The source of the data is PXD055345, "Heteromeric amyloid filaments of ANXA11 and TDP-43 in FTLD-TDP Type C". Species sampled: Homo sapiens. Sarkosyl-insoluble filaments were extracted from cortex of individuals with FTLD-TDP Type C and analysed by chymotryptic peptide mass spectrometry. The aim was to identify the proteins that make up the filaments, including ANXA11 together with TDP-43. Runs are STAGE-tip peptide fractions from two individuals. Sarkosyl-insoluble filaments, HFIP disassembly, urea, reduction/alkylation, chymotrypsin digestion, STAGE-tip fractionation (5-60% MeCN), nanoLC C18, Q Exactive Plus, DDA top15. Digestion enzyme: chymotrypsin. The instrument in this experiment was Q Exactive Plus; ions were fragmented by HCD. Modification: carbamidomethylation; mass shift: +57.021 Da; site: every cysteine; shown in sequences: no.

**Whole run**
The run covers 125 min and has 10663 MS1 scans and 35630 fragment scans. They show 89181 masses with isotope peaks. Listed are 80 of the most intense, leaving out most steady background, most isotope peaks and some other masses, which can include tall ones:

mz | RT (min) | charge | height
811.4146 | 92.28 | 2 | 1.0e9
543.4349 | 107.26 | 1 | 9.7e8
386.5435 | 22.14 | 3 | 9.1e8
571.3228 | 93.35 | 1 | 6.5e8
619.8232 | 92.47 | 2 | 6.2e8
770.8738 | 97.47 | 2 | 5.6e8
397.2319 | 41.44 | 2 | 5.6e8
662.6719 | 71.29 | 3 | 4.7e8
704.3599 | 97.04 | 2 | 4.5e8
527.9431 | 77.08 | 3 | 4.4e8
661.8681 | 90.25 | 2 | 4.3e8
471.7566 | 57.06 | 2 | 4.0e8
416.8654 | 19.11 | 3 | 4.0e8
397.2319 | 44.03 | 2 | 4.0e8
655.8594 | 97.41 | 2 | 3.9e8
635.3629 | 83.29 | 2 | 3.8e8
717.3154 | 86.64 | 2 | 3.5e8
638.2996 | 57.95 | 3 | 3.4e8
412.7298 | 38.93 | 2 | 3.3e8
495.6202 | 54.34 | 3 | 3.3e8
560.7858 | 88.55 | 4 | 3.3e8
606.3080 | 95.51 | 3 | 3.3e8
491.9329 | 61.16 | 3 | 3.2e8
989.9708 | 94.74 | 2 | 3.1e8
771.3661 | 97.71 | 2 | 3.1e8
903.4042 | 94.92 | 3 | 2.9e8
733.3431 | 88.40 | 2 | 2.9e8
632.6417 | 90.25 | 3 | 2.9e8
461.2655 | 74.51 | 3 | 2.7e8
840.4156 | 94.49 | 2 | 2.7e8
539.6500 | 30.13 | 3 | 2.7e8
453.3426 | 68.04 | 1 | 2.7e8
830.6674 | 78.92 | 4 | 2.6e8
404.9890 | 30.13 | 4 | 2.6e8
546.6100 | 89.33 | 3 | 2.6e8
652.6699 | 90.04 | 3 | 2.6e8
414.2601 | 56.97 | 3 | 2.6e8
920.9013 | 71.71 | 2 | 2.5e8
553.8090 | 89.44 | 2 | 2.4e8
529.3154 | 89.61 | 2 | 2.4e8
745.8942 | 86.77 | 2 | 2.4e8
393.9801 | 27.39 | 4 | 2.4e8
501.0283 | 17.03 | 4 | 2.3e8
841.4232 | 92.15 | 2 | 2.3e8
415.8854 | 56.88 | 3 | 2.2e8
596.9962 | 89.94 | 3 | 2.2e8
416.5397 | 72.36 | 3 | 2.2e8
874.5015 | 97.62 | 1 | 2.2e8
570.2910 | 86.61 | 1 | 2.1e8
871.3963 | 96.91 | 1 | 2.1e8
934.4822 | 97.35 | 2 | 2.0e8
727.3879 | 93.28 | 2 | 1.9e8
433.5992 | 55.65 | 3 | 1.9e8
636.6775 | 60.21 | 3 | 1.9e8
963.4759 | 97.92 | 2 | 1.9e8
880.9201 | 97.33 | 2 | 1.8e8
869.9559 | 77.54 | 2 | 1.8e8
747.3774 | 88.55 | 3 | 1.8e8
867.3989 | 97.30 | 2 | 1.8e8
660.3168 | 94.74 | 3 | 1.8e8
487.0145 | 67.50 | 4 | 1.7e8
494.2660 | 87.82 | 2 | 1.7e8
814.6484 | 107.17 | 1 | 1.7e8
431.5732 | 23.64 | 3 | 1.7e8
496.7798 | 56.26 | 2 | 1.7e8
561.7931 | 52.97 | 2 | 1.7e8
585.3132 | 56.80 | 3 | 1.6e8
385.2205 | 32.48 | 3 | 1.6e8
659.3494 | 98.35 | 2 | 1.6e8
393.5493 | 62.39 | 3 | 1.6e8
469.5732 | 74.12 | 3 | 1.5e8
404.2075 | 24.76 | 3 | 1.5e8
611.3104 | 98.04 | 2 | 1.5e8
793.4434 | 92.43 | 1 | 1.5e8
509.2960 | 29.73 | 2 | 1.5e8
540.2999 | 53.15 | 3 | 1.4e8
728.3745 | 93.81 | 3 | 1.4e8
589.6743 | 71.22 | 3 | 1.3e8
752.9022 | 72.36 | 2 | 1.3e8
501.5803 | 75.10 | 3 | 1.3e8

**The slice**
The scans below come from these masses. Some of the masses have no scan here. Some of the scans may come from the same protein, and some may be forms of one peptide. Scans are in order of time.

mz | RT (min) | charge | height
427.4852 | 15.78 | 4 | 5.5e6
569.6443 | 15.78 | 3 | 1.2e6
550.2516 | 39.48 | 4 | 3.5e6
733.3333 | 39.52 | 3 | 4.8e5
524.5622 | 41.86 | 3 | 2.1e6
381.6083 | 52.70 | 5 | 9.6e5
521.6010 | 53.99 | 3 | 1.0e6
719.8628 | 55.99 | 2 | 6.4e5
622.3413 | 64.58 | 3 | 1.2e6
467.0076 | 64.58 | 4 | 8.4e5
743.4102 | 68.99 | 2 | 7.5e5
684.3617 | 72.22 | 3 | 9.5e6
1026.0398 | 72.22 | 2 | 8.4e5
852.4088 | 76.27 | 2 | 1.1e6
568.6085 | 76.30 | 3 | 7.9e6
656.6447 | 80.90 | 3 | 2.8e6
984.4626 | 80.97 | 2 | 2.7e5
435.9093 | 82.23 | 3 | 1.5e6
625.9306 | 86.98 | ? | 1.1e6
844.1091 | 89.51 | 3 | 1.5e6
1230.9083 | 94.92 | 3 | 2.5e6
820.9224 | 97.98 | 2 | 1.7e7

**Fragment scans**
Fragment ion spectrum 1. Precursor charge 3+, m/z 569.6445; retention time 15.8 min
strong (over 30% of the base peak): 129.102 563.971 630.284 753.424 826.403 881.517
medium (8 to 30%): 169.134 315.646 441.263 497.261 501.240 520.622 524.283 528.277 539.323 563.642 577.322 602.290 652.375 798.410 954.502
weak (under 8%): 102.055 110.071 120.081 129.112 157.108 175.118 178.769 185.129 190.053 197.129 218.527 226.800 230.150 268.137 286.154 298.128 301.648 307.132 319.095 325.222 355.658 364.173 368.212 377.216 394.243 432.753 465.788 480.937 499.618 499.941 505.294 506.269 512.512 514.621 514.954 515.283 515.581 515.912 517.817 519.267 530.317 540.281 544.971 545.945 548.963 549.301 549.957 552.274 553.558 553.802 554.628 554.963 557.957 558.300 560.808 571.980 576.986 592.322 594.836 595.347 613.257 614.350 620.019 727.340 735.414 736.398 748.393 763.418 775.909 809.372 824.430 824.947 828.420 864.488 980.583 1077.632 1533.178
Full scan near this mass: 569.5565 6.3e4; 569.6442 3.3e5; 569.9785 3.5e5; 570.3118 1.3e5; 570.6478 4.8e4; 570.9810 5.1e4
Top hit: RETNEPVKTKTRTF - 0.99
Fragment ions: 524.283 is y4; 652.375 is y5; 753.424 is y6; 377.216 is y6++; 881.517 is y7; 441.263 is y7++; 980.583 is y8; 1077.632 is y9; 539.323 is y9++; 775.909 is y13++; 286.154 is b2; 501.240 is b4; 630.284 is b5; 315.646 is b5++; 727.340 is b6; 364.173 is b6++; 826.403 is b7; 954.502 is b8; 528.277 is b9++; 592.322 is b10++; 506.269 is y4-H2O; 735.414 is y6-H2O; 736.398 is y6-NH3; 368.212 is y6-H2O++; 864.488 is y7-NH3; 432.753 is y7-NH3++; 530.317 is y9-H2O++; 594.836 is y10-H2O++; 268.137 is b2-H2O; 613.257 is b5-NH3; 307.132 is b5-NH3++; 355.658 is b6-NH3++; 809.372 is b7-NH3; 519.267 is b9-H2O++; 129.112 is a1; 602.290 is a5; 798.410 is a7; 563.642 is parent-H2O+++; 563.971 is parent-NH3+++; 169.134 is int. PV-CO; 197.129 is int. PV; 230.150 is int. KT; 325.222 is int. PVK; 102.055 is imm. E; 120.081 is imm. F

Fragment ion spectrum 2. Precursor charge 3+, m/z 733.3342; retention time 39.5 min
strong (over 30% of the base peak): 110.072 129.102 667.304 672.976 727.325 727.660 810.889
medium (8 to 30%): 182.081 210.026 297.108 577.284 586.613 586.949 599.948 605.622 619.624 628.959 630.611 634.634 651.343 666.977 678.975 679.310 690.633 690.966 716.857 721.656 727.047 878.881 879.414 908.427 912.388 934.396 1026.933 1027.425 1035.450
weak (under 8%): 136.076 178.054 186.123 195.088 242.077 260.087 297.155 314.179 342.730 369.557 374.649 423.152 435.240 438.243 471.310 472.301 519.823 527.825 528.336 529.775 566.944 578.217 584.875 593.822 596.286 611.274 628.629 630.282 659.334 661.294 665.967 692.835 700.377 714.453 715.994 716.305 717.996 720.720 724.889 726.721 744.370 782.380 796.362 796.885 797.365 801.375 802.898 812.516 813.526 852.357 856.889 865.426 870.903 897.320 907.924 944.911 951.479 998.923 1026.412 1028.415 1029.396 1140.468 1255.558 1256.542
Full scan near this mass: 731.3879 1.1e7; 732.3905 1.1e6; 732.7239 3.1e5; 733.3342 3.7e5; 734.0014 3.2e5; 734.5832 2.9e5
Top hit: KGQQGQKRFQDMMGHGSDY - 0.99
Fragment ions: 182.081 is y1; 297.108 is y2; 578.217 is y5; 897.320 is y8; 878.881 is y15++; 1035.450 is y18++; 690.633 is y18+++; 186.123 is b2; 314.179 is b3; 593.822 is b10++; 651.343 is b11++; 716.857 is b12++; 782.380 is b13++; 810.889 is b14++; 879.414 is b15++; 907.924 is b16++; 423.152 is y4-H2O; 934.396 is y16-NH3++; 1026.933 is y18-NH3++; 297.155 is b3-NH3; 870.903 is b15-NH3++; 727.325 is parent-H2O+++; 727.660 is parent-NH3+++; 242.077 is int. GSD-H2O; 260.087 is int. GSD; 110.072 is imm. H; 136.076 is imm. Y; 690.966 is y18+++ isotope; 908.427 is b16++ isotope

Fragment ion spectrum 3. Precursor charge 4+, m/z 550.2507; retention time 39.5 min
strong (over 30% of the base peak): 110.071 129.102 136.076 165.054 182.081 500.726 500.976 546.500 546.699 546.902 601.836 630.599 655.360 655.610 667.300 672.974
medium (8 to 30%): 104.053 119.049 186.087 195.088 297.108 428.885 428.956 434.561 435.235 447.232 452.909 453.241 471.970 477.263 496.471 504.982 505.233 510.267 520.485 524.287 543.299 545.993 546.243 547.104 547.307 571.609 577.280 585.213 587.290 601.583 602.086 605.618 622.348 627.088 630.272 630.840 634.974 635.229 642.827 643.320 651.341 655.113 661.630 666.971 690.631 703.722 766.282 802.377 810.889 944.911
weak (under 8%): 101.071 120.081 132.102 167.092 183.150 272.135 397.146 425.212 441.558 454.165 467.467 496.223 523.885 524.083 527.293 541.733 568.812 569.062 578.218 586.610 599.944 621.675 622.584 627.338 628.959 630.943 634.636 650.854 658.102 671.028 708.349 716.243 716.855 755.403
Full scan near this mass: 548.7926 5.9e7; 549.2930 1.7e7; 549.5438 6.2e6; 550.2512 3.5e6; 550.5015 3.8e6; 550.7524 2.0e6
The same neutral mass as scan 2, at another charge and at about the same time. Recurring here: that scan's b11++, b12++, b14++, y1, y2, y5 and y18+++.
Top hit: KGQQGQKRFQDMMGHGSDY - 0.99
Fragment ions: 182.081 is y1; 297.108 is y2; 578.218 is y5; 766.282 is y7; 690.631 is y18+++; 755.403 is b7; 651.341 is b11++; 434.561 is b11+++; 716.855 is b12++; 810.889 is b14++; 586.610 is b15+++; 605.618 is b16+++; 634.636 is b17+++; 672.974 is b18+++; 635.229 is y11-H2O++; 425.212 is b4-NH3; 642.827 is b11-NH3++; 708.349 is b12-NH3++; 802.377 is b14-NH3++; 545.993 is parent-NH3++++; 397.146 is int. HGSD; 101.071 is imm. Q; 104.053 is imm. M; 110.071 is imm. H; 120.081 is imm. F; 136.076 is imm. Y; 546.243 is parent-NH3++++ isotope; 634.974 is b17+++ isotope

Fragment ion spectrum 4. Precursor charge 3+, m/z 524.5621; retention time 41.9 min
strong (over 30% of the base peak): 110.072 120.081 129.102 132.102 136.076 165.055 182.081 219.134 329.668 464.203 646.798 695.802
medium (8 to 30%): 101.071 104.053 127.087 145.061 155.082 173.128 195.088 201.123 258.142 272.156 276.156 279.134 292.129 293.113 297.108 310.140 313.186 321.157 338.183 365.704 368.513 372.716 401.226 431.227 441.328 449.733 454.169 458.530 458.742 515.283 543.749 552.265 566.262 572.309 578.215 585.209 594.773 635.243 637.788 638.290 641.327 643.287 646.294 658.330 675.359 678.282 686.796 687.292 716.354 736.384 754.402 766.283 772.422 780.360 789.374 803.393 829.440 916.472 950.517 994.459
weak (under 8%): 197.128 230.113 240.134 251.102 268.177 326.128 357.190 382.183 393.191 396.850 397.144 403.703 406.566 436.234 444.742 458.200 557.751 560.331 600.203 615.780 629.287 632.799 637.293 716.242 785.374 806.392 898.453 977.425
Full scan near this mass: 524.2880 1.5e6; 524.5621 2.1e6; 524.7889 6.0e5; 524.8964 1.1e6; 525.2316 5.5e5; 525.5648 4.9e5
Against scan 3, the neutral mass is about 626.31 Da lighter. Shared peaks include scan 3's y1, y2, y5 and y7. Shifted by that mass, divided by the ion's charge: scan 3's b11++ to 338.183 (b5++ here), b12++ to 403.703 (b6++ here).
Top hit: KRFQDMMGHGSDY - 0.99
Fragment ions: 182.081 is y1; 297.108 is y2; 578.215 is y5; 635.243 is y6; 766.283 is y7; 560.331 is b4; 675.359 is b5; 338.183 is b5++; 806.392 is b6; 403.703 is b6++; 994.459 is b8; 566.262 is b9++; 594.773 is b10++; 638.290 is b11++; 695.802 is b12++; 268.177 is b2-NH3; 272.156 is b4-NH3++; 658.330 is b5-NH3; 329.668 is b5-NH3++; 789.374 is b6-NH3; 977.425 is b8-NH3; 557.751 is b9-NH3++; 629.287 is b11-H2O++; 686.796 is b12-H2O++; 687.292 is b12-NH3++; 326.128 is int. MGH; 397.144 is int. HGSD; 101.071 is imm. Q; 104.053 is imm. M; 110.072 is imm. H; 120.081 is imm. F; 136.076 is imm. Y

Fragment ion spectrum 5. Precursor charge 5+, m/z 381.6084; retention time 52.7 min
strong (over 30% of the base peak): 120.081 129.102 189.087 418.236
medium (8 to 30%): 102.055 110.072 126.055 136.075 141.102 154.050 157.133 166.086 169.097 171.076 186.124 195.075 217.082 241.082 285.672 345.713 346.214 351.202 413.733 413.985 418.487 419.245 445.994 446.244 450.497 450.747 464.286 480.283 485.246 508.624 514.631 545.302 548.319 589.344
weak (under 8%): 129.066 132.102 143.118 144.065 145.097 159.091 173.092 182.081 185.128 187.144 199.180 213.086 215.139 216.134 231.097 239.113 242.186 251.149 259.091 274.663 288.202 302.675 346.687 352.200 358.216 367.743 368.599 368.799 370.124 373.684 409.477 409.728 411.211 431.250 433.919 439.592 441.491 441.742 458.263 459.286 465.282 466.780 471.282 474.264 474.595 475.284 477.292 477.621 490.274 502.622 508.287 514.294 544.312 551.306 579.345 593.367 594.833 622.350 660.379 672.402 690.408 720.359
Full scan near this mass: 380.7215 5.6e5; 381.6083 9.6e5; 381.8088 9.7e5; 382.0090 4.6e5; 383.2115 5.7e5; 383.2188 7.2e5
Top hit: SEEELKTHISKGTLGKF - 0.99
Fragment ions: 166.086 is y1; 351.202 is y3; 464.286 is y4; 622.350 is y6; 419.245 is y8++; 544.312 is y10++; 594.833 is y11++; 439.592 is y12+++; 477.292 is y13+++; 217.082 is b2; 302.675 is y6-H2O++; 466.780 is y9-H2O++; 189.087 is a2; 102.055 is imm. E; 110.072 is imm. H; 120.081 is imm. F

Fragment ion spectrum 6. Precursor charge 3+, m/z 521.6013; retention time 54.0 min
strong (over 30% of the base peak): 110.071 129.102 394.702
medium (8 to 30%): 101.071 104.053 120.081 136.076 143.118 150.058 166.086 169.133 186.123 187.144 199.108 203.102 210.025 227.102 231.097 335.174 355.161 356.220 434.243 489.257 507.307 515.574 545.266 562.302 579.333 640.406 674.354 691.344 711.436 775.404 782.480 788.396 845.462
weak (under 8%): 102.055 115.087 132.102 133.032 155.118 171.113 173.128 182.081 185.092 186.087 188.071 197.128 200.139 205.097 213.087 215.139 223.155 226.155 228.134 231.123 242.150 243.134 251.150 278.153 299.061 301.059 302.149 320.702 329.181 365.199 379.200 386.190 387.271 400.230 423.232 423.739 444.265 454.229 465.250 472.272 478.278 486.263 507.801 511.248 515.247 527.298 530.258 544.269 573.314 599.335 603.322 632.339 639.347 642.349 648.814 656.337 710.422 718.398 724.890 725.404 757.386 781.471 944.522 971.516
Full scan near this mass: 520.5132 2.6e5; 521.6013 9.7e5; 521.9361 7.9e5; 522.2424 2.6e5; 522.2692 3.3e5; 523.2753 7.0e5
Top hit: TEKIMATPEQVGKM - 0.99
Fragment ions: 150.058 is y1; 278.153 is y2; 335.174 is y3; 434.243 is y4; 562.302 is y5; 691.344 is y6; 788.396 is y7; 394.702 is y7++; 231.097 is b2; 472.272 is b4; 603.322 is b5; 674.354 is b6; 775.404 is b7; 386.190 is y7-NH3++; 213.087 is b2-H2O; 656.337 is b6-H2O; 757.386 is b7-H2O; 379.200 is b7-H2O++; 203.102 is a2; 355.161 is int. PEQ; 444.265 is int. KIMA; 454.229 is int. PEQV; 511.248 is int. PEQVG; 639.347 is int. PEQVGK; 101.071 is imm. Q; 102.055 is imm. E; 104.053 is imm. M

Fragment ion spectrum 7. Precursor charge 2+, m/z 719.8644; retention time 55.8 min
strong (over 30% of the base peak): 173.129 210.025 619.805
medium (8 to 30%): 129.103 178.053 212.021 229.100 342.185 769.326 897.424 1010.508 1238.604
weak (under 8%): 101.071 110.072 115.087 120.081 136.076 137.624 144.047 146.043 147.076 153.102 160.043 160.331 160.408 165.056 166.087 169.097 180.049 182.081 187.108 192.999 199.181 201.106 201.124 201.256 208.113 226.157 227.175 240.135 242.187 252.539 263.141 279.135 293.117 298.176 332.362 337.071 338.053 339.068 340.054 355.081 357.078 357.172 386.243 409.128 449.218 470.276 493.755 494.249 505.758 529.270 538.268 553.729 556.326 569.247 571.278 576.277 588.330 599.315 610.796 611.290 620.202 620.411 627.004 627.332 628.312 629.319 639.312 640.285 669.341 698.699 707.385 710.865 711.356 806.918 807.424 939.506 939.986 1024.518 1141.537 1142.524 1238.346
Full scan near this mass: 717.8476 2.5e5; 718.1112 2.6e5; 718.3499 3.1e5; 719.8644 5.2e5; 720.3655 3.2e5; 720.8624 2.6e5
Top hit: TVPMLKEACRAY - 0.99
Fragment ions: 182.081 is y1; 569.247 is y4; 640.285 is y5; 769.326 is y6; 897.424 is y7; 449.218 is y7++; 1010.508 is y8; 505.758 is y8++; 1141.537 is y9; 571.278 is y9++; 1238.604 is y10; 619.805 is y10++; 669.341 is y11++; 201.124 is b2; 298.176 is b3; 629.319 is b11++; 610.796 is y10-H2O++; 611.290 is y10-NH3++; 173.129 is a2; 710.865 is parent-H2O++; 711.356 is parent-NH3++; 201.106 is int. PM-CO; 229.100 is int. PM; 242.187 is int. LK; 342.185 is int. PML; 470.276 is int. PMLK; 136.076 is imm. Y

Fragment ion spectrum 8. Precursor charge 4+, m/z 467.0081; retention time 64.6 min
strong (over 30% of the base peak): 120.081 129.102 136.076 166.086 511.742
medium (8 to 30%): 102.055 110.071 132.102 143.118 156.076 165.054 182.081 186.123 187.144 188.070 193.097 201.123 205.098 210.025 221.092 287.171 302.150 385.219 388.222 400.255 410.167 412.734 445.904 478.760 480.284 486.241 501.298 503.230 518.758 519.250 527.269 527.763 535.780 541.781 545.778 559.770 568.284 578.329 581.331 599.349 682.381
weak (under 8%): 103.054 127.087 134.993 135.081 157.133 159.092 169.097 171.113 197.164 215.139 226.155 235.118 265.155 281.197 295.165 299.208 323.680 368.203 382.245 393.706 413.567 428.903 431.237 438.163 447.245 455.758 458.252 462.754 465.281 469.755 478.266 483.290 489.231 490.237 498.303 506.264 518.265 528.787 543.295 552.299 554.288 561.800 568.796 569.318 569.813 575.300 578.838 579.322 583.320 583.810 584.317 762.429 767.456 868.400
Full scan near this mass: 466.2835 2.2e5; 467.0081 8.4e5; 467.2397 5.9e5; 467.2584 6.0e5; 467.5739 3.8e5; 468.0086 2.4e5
Top hit: DIRLTKDNNLTTGKIY - 0.99
Fragment ions: 182.081 is y1; 295.165 is y2; 480.284 is y4; 581.331 is y5; 682.381 is y6; 385.219 is b3; 498.303 is b4; 599.349 is b5; 478.760 is b8++; 535.780 is b9++; 428.903 is b11+++; 412.734 is b7-H2O++; 469.755 is b8-H2O++; 527.269 is b9-NH3++; 583.320 is b10-H2O++; 583.810 is b10-NH3++; 201.123 is a2; 462.754 is parent-NH3++++; 287.171 is int. TGK; 299.208 is int. GKI; 400.255 is int. TGKI; 136.076 is imm. Y; 584.317 is b10-NH3++ isotope

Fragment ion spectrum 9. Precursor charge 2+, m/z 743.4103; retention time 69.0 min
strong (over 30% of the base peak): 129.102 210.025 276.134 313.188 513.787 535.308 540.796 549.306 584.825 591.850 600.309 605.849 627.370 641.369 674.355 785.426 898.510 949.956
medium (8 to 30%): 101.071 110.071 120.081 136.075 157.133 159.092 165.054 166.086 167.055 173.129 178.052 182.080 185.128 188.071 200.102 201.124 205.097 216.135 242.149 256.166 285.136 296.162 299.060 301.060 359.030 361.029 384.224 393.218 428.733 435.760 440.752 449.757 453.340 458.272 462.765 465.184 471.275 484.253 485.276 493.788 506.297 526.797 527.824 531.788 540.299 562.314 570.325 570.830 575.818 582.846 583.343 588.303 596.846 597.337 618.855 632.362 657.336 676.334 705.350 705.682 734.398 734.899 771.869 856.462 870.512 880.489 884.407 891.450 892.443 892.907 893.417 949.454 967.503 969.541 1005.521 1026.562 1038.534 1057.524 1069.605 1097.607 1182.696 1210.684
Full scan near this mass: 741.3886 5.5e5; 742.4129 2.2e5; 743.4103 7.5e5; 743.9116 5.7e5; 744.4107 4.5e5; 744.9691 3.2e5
Top hit: GVRGTEGKIQAIAW - 0.99
Fragment ions: 205.097 is y1; 276.134 is y2; 600.309 is b6; 657.336 is b7; 785.426 is b8; 393.218 is b8++; 898.510 is b9; 449.757 is b9++; 1026.562 is b10; 513.787 is b10++; 1097.607 is b11; 549.306 is b11++; 1210.684 is b12; 605.849 is b12++; 641.369 is b13++; 880.489 is b9-H2O; 440.752 is b9-H2O++; 540.299 is b11-H2O++; 540.796 is b11-NH3++; 596.846 is b12-H2O++; 597.337 is b12-NH3++; 632.362 is b13-H2O++; 129.102 is a2; 870.512 is a9; 1069.605 is a11; 1182.696 is a12; 734.398 is parent-H2O++; 734.899 is parent-NH3++; 256.166 is int. AIA; 313.188 is int. IQA; 384.224 is int. QAIA; 101.071 is imm. Q; 159.092 is imm. W

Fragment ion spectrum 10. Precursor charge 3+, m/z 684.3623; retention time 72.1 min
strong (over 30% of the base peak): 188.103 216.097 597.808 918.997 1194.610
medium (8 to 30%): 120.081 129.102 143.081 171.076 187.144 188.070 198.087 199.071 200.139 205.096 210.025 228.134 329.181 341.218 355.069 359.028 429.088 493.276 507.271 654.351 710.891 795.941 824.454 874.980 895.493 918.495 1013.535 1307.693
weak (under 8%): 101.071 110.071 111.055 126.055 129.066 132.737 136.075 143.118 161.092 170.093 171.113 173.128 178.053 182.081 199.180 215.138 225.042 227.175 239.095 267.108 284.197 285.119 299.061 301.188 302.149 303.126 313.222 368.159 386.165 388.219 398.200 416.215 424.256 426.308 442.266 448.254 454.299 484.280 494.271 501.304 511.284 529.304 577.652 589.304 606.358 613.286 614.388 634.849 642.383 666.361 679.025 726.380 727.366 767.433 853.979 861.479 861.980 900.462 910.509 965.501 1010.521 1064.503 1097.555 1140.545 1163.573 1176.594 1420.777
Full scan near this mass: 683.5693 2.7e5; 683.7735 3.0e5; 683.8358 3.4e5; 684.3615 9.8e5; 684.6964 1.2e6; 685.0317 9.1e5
Top hit: NTSTGGLLLPSDTKRSQIY - 0.99
Fragment ions: 182.081 is y1; 666.361 is y5; 895.493 is y7; 448.254 is y7++; 1010.521 is y8; 1097.555 is y9; 1194.610 is y10; 597.808 is y10++; 1307.693 is y11; 654.351 is y11++; 1420.777 is y12; 710.891 is y12++; 767.433 is y13++; 795.941 is y14++; 824.454 is y15++; 874.980 is y16++; 918.495 is y17++; 216.097 is b2; 303.126 is b3; 1176.594 is y10-H2O; 198.087 is b2-H2O; 199.071 is b2-NH3; 285.119 is b3-H2O; 386.165 is b4-H2O; 613.286 is b7-H2O; 726.380 is b8-H2O; 727.366 is b8-NH3; 188.103 is a2; 143.118 is int. GL-CO; 171.113 is int. GL; 199.180 is int. LL-CO; 227.175 is int. LL; 228.134 is int. GGL; 284.197 is int. GLL; 329.181 is int. SQI; 341.218 is int. GGLL; 101.071 is imm. Q; 136.075 is imm. Y; 918.997 is y17++ isotope

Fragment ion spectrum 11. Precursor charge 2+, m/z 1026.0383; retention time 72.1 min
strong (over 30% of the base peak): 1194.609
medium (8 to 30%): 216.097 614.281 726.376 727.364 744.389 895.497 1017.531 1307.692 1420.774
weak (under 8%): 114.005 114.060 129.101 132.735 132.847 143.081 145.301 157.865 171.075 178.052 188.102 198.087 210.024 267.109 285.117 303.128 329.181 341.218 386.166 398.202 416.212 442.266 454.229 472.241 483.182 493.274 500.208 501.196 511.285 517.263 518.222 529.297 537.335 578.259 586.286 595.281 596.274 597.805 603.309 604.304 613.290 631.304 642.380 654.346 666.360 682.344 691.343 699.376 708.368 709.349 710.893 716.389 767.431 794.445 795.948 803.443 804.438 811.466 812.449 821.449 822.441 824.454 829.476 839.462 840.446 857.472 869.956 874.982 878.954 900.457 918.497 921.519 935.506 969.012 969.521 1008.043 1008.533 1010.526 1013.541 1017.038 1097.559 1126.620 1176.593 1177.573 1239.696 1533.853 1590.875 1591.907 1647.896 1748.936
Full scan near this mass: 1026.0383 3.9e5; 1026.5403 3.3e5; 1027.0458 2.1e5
Same neutral mass as scan 10, in a different charge state and at about the same time. Shared peaks include that scan's y11++, y12, y12++, y13++, y14++, y15++, y16++ and y17++.
Top hit: NTSTGGLLLPSDTKRSQIY - 0.99
Fragment ions: 666.360 is y5; 794.445 is y6; 895.497 is y7; 1010.526 is y8; 1097.559 is y9; 1194.609 is y10; 597.805 is y10++; 1307.692 is y11; 654.346 is y11++; 1420.774 is y12; 710.893 is y12++; 1533.853 is y13; 767.431 is y13++; 1590.875 is y14; 795.948 is y14++; 1647.896 is y15; 824.454 is y15++; 1748.936 is y16; 874.982 is y16++; 918.497 is y17++; 969.012 is y18++; 216.097 is b2; 303.128 is b3; 518.222 is b6; 631.304 is b7; 744.389 is b8; 857.472 is b9; 878.954 is b17++; 935.506 is b18++; 1176.593 is y10-H2O; 1177.573 is y10-NH3; 198.087 is b2-H2O; 285.117 is b3-H2O; 386.166 is b4-H2O; 500.208 is b6-H2O; 501.196 is b6-NH3; 613.290 is b7-H2O; 614.281 is b7-NH3; 726.376 is b8-H2O; 727.364 is b8-NH3; 839.462 is b9-H2O; 840.446 is b9-NH3; 869.956 is b17-H2O++; 188.102 is a2; 603.309 is a7; 716.389 is a8; 829.476 is a9; 1017.038 is parent-H2O++; 1017.531 is parent-NH3++; 329.181 is int. SQI; 341.218 is int. GGLL; 969.521 is y18++ isotope

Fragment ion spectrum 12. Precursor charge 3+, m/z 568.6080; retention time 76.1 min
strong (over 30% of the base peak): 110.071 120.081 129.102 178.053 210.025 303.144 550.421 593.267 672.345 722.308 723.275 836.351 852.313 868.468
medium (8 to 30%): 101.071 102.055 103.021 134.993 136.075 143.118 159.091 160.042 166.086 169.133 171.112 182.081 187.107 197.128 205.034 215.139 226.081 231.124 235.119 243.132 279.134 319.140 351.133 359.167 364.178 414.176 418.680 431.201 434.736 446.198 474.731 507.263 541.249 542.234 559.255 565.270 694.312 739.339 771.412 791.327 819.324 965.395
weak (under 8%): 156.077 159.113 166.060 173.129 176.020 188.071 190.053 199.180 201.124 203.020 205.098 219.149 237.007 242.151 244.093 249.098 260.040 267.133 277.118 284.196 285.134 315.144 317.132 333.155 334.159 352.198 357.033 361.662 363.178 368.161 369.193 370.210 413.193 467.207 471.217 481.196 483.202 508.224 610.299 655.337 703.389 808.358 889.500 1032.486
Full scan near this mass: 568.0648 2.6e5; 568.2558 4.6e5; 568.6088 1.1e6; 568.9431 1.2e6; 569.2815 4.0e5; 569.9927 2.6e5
Top hit: RSDSFENPVLQQHF - 0.99
Fragment ions: 166.086 is y1; 303.144 is y2; 431.201 is y3; 672.345 is y5; 771.412 is y6; 868.468 is y7; 434.736 is y7++; 359.167 is b3; 446.198 is b4; 593.267 is b5; 722.308 is b6; 836.351 is b7; 418.680 is b7++; 467.207 is b8++; 285.134 is y2-H2O; 413.193 is y3-H2O; 414.176 is y3-NH3; 541.249 is y4-H2O; 542.234 is y4-NH3; 819.324 is b7-NH3; 508.224 is b9-NH3++; 565.270 is a5; 694.312 is a6; 808.358 is a7; 169.133 is int. PV-CO; 197.128 is int. PV; 226.081 is int. EN-H2O; 242.151 is int. LQ; 244.093 is int. EN; 277.118 is int. FE; 370.210 is int. LQQ; 507.263 is int. LQQH; 703.389 is int. PVLQQH; 101.071 is imm. Q; 102.055 is imm. E; 110.071 is imm. H; 120.081 is imm. F

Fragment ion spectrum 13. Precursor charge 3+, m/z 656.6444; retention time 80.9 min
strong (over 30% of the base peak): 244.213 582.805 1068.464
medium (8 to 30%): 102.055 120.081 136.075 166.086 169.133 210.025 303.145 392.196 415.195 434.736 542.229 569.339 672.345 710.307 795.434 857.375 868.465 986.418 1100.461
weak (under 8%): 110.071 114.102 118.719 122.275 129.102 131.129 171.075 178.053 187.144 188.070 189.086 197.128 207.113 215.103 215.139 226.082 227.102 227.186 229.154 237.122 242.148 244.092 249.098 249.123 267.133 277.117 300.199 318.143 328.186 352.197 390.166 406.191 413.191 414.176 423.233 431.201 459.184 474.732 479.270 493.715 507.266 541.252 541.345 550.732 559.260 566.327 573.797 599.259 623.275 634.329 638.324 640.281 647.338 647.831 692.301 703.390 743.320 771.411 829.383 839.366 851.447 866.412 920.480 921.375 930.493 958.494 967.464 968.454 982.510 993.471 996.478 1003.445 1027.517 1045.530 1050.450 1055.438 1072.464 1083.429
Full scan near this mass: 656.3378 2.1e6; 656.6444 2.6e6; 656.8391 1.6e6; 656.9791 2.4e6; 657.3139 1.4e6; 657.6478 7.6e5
Relative to scan 12, this peptide measures about 264.11 Da heavier. Shared peaks include that scan's y1, y2, y3, y5, y6, y7 and y7++. Moved by the same mass: scan 12's b3 to 623.275 (b5 here), b4 to 710.307 (b6 here), b5 to 857.375 (b7 here), b6 to 986.418 (b8 here), b7 to 1100.461 (b9 here).
Top hit: TYRSDSFENPVLQQHF - 0.99
Fragment ions: 166.086 is y1; 303.145 is y2; 431.201 is y3; 559.260 is y4; 672.345 is y5; 771.411 is y6; 868.465 is y7; 434.736 is y7++; 982.510 is y8; 623.275 is b5; 710.307 is b6; 857.375 is b7; 986.418 is b8; 493.715 is b8++; 1100.461 is b9; 550.732 is b9++; 599.259 is b10++; 413.191 is y3-H2O; 414.176 is y3-NH3; 541.252 is y4-H2O; 542.229 is y4-NH3; 851.447 is y7-NH3; 692.301 is b6-H2O; 839.366 is b7-H2O; 1083.429 is b9-NH3; 640.281 is b11-NH3++; 237.122 is a2; 829.383 is a7; 1072.464 is a9; 507.266 is int. LQQH; 566.327 is int. PVLQQ; 703.390 is int. PVLQQH; 102.055 is imm. E; 110.071 is imm. H; 120.081 is imm. F; 136.075 is imm. Y

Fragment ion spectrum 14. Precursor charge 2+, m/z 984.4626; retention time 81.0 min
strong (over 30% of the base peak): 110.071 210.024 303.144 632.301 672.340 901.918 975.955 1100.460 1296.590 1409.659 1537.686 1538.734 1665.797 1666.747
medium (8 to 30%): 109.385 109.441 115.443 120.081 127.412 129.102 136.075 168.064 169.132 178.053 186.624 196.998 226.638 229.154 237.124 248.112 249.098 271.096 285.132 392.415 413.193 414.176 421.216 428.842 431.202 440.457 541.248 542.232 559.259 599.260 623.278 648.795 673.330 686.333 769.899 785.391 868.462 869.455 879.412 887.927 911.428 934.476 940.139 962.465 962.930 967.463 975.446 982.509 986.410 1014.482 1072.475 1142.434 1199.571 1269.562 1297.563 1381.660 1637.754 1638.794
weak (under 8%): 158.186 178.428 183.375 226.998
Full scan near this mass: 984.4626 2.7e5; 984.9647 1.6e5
The same neutral mass as scan 13, in a different charge state and at about the same time. Shared peaks include that scan's b9, b10++, y2, y3, y4, y5, y7 and y8.
Top hit: TYRSDSFENPVLQQHF - 0.99
Fragment ions: 303.144 is y2; 431.202 is y3; 559.259 is y4; 672.340 is y5; 868.462 is y7; 982.509 is y8; 673.330 is y11++; 421.216 is b3; 623.278 is b5; 986.410 is b8; 1100.460 is b9; 599.260 is b10++; 1296.590 is b11; 648.795 is b11++; 1409.659 is b12; 1665.797 is b14; 901.918 is b15++; 285.132 is y2-H2O; 413.193 is y3-H2O; 414.176 is y3-NH3; 541.248 is y4-H2O; 542.232 is y4-NH3; 237.124 is a2; 1381.660 is a12; 975.446 is parent-H2O++; 975.955 is parent-NH3++; 110.071 is imm. H; 120.081 is imm. F; 136.075 is imm. Y

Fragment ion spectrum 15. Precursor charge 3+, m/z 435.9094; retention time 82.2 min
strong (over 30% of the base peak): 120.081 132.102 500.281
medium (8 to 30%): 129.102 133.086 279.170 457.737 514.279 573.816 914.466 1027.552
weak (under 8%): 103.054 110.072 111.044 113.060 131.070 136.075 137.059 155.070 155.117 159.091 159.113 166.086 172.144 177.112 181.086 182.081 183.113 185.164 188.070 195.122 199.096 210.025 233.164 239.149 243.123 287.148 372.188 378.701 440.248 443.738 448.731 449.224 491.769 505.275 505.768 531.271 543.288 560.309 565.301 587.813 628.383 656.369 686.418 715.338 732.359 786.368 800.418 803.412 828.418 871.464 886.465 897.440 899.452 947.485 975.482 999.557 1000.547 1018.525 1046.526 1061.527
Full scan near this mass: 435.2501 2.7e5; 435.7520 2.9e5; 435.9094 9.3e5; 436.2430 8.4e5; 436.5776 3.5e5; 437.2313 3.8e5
Top hit: KAGDLRDTGIFL - 0.90
Fragment ions: 132.102 is y1; 279.170 is y2; 372.188 is b4; 378.701 is b7++; 914.466 is b9; 457.737 is b9++; 1027.552 is b10; 514.279 is b10++; 587.813 is b11++; 183.113 is b2-NH3; 239.149 is b3-H2O; 120.081 is b3-H2O++; 897.440 is b9-NH3; 448.731 is b9-H2O++; 449.224 is b9-NH3++; 505.275 is b10-H2O++; 505.768 is b10-NH3++; 172.144 is a2; 886.465 is a9; 999.557 is a10

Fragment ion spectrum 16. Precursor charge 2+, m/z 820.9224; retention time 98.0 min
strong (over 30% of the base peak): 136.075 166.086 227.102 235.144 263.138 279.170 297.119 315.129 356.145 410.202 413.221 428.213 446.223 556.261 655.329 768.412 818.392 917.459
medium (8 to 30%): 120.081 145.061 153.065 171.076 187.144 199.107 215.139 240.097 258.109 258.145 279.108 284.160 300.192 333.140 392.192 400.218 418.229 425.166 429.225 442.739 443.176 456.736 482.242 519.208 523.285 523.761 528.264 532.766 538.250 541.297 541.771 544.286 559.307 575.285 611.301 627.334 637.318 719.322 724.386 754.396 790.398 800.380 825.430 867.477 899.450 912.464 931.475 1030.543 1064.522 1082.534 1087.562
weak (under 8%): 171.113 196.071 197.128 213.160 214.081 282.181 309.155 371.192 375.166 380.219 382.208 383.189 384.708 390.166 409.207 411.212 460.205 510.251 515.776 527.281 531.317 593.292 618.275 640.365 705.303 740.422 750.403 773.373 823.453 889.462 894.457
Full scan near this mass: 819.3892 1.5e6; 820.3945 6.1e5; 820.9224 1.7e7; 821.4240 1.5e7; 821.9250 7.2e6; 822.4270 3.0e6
Top hit: VYPEESLVIGSSTLF - 0.99
Fragment ions: 166.086 is y1; 279.170 is y2; 380.219 is y3; 611.301 is y6; 724.386 is y7; 823.453 is y8; 263.138 is b2; 618.275 is b5; 705.303 is b6; 818.392 is b7; 917.459 is b8; 1030.543 is b9; 1087.562 is b10; 593.292 is y6-H2O; 800.380 is b7-H2O; 899.450 is b8-H2O; 235.144 is a2; 790.398 is a7; 889.462 is a8; 258.145 is int. IGS; 282.181 is int. SLV-H2O; 300.192 is int. SLV; 333.140 is int. GSST; 356.145 is int. PEE; 390.166 is int. YPE; 443.176 is int. PEES; 519.208 is int. YPEE; 556.261 is int. PEESL; 655.329 is int. PEESLV; 120.081 is imm. F; 136.075 is imm. Y

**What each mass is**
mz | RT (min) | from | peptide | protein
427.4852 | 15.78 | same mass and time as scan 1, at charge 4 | RETNEPVKTKTRTF | XRCC6
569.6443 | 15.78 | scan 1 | RETNEPVKTKTRTF | XRCC6
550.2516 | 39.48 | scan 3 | KGQQGQKRFQDMMGHGSDY | XRCC6
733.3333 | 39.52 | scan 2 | KGQQGQKRFQDMMGHGSDY | XRCC6
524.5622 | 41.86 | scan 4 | KRFQDMMGHGSDY | XRCC6
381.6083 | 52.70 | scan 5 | SEEELKTHISKGTLGKF | XRCC6
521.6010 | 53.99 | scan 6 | TEKIMATPEQVGKM | XRCC6
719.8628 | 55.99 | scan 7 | TVPMLKEACRAY | XRCC6
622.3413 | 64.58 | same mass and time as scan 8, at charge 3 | DIRLTKDNNLTTGKIY | CTPS1
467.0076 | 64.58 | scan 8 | DIRLTKDNNLTTGKIY | CTPS1
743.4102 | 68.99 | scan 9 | GVRGTEGKIQAIAW | CTPS1
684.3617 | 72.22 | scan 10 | NTSTGGLLLPSDTKRSQIY | XRCC6
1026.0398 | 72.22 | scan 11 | NTSTGGLLLPSDTKRSQIY | XRCC6
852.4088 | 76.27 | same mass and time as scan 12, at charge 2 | RSDSFENPVLQQHF | XRCC6
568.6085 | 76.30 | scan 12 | RSDSFENPVLQQHF | XRCC6
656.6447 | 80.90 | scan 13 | TYRSDSFENPVLQQHF | XRCC6
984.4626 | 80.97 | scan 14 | TYRSDSFENPVLQQHF | XRCC6
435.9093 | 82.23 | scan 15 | KAGDLRDTGIFL | XRCC6
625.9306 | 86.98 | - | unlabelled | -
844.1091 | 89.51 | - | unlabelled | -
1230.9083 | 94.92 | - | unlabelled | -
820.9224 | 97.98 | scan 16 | VYPEESLVIGSSTLF | XRCC6

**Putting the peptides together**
- Scans 1, 2, 3, 4, 5, 6, 7, 10, 11, 12, 13, 14, 15 and 16: 11 peptides of X-ray repair cross-complementing protein 6 (XRCC6, P12956). These scans cover residues 123-141, 189-200, 290-322, 368-382, 449-462, 472-487 and 560-588 of its 609 residues.
- Scans 8 and 9: 2 peptides of CTP synthase 1 (CTPS1, P17812). These scans cover residues 79-94 and 374-387 of its 591 residues.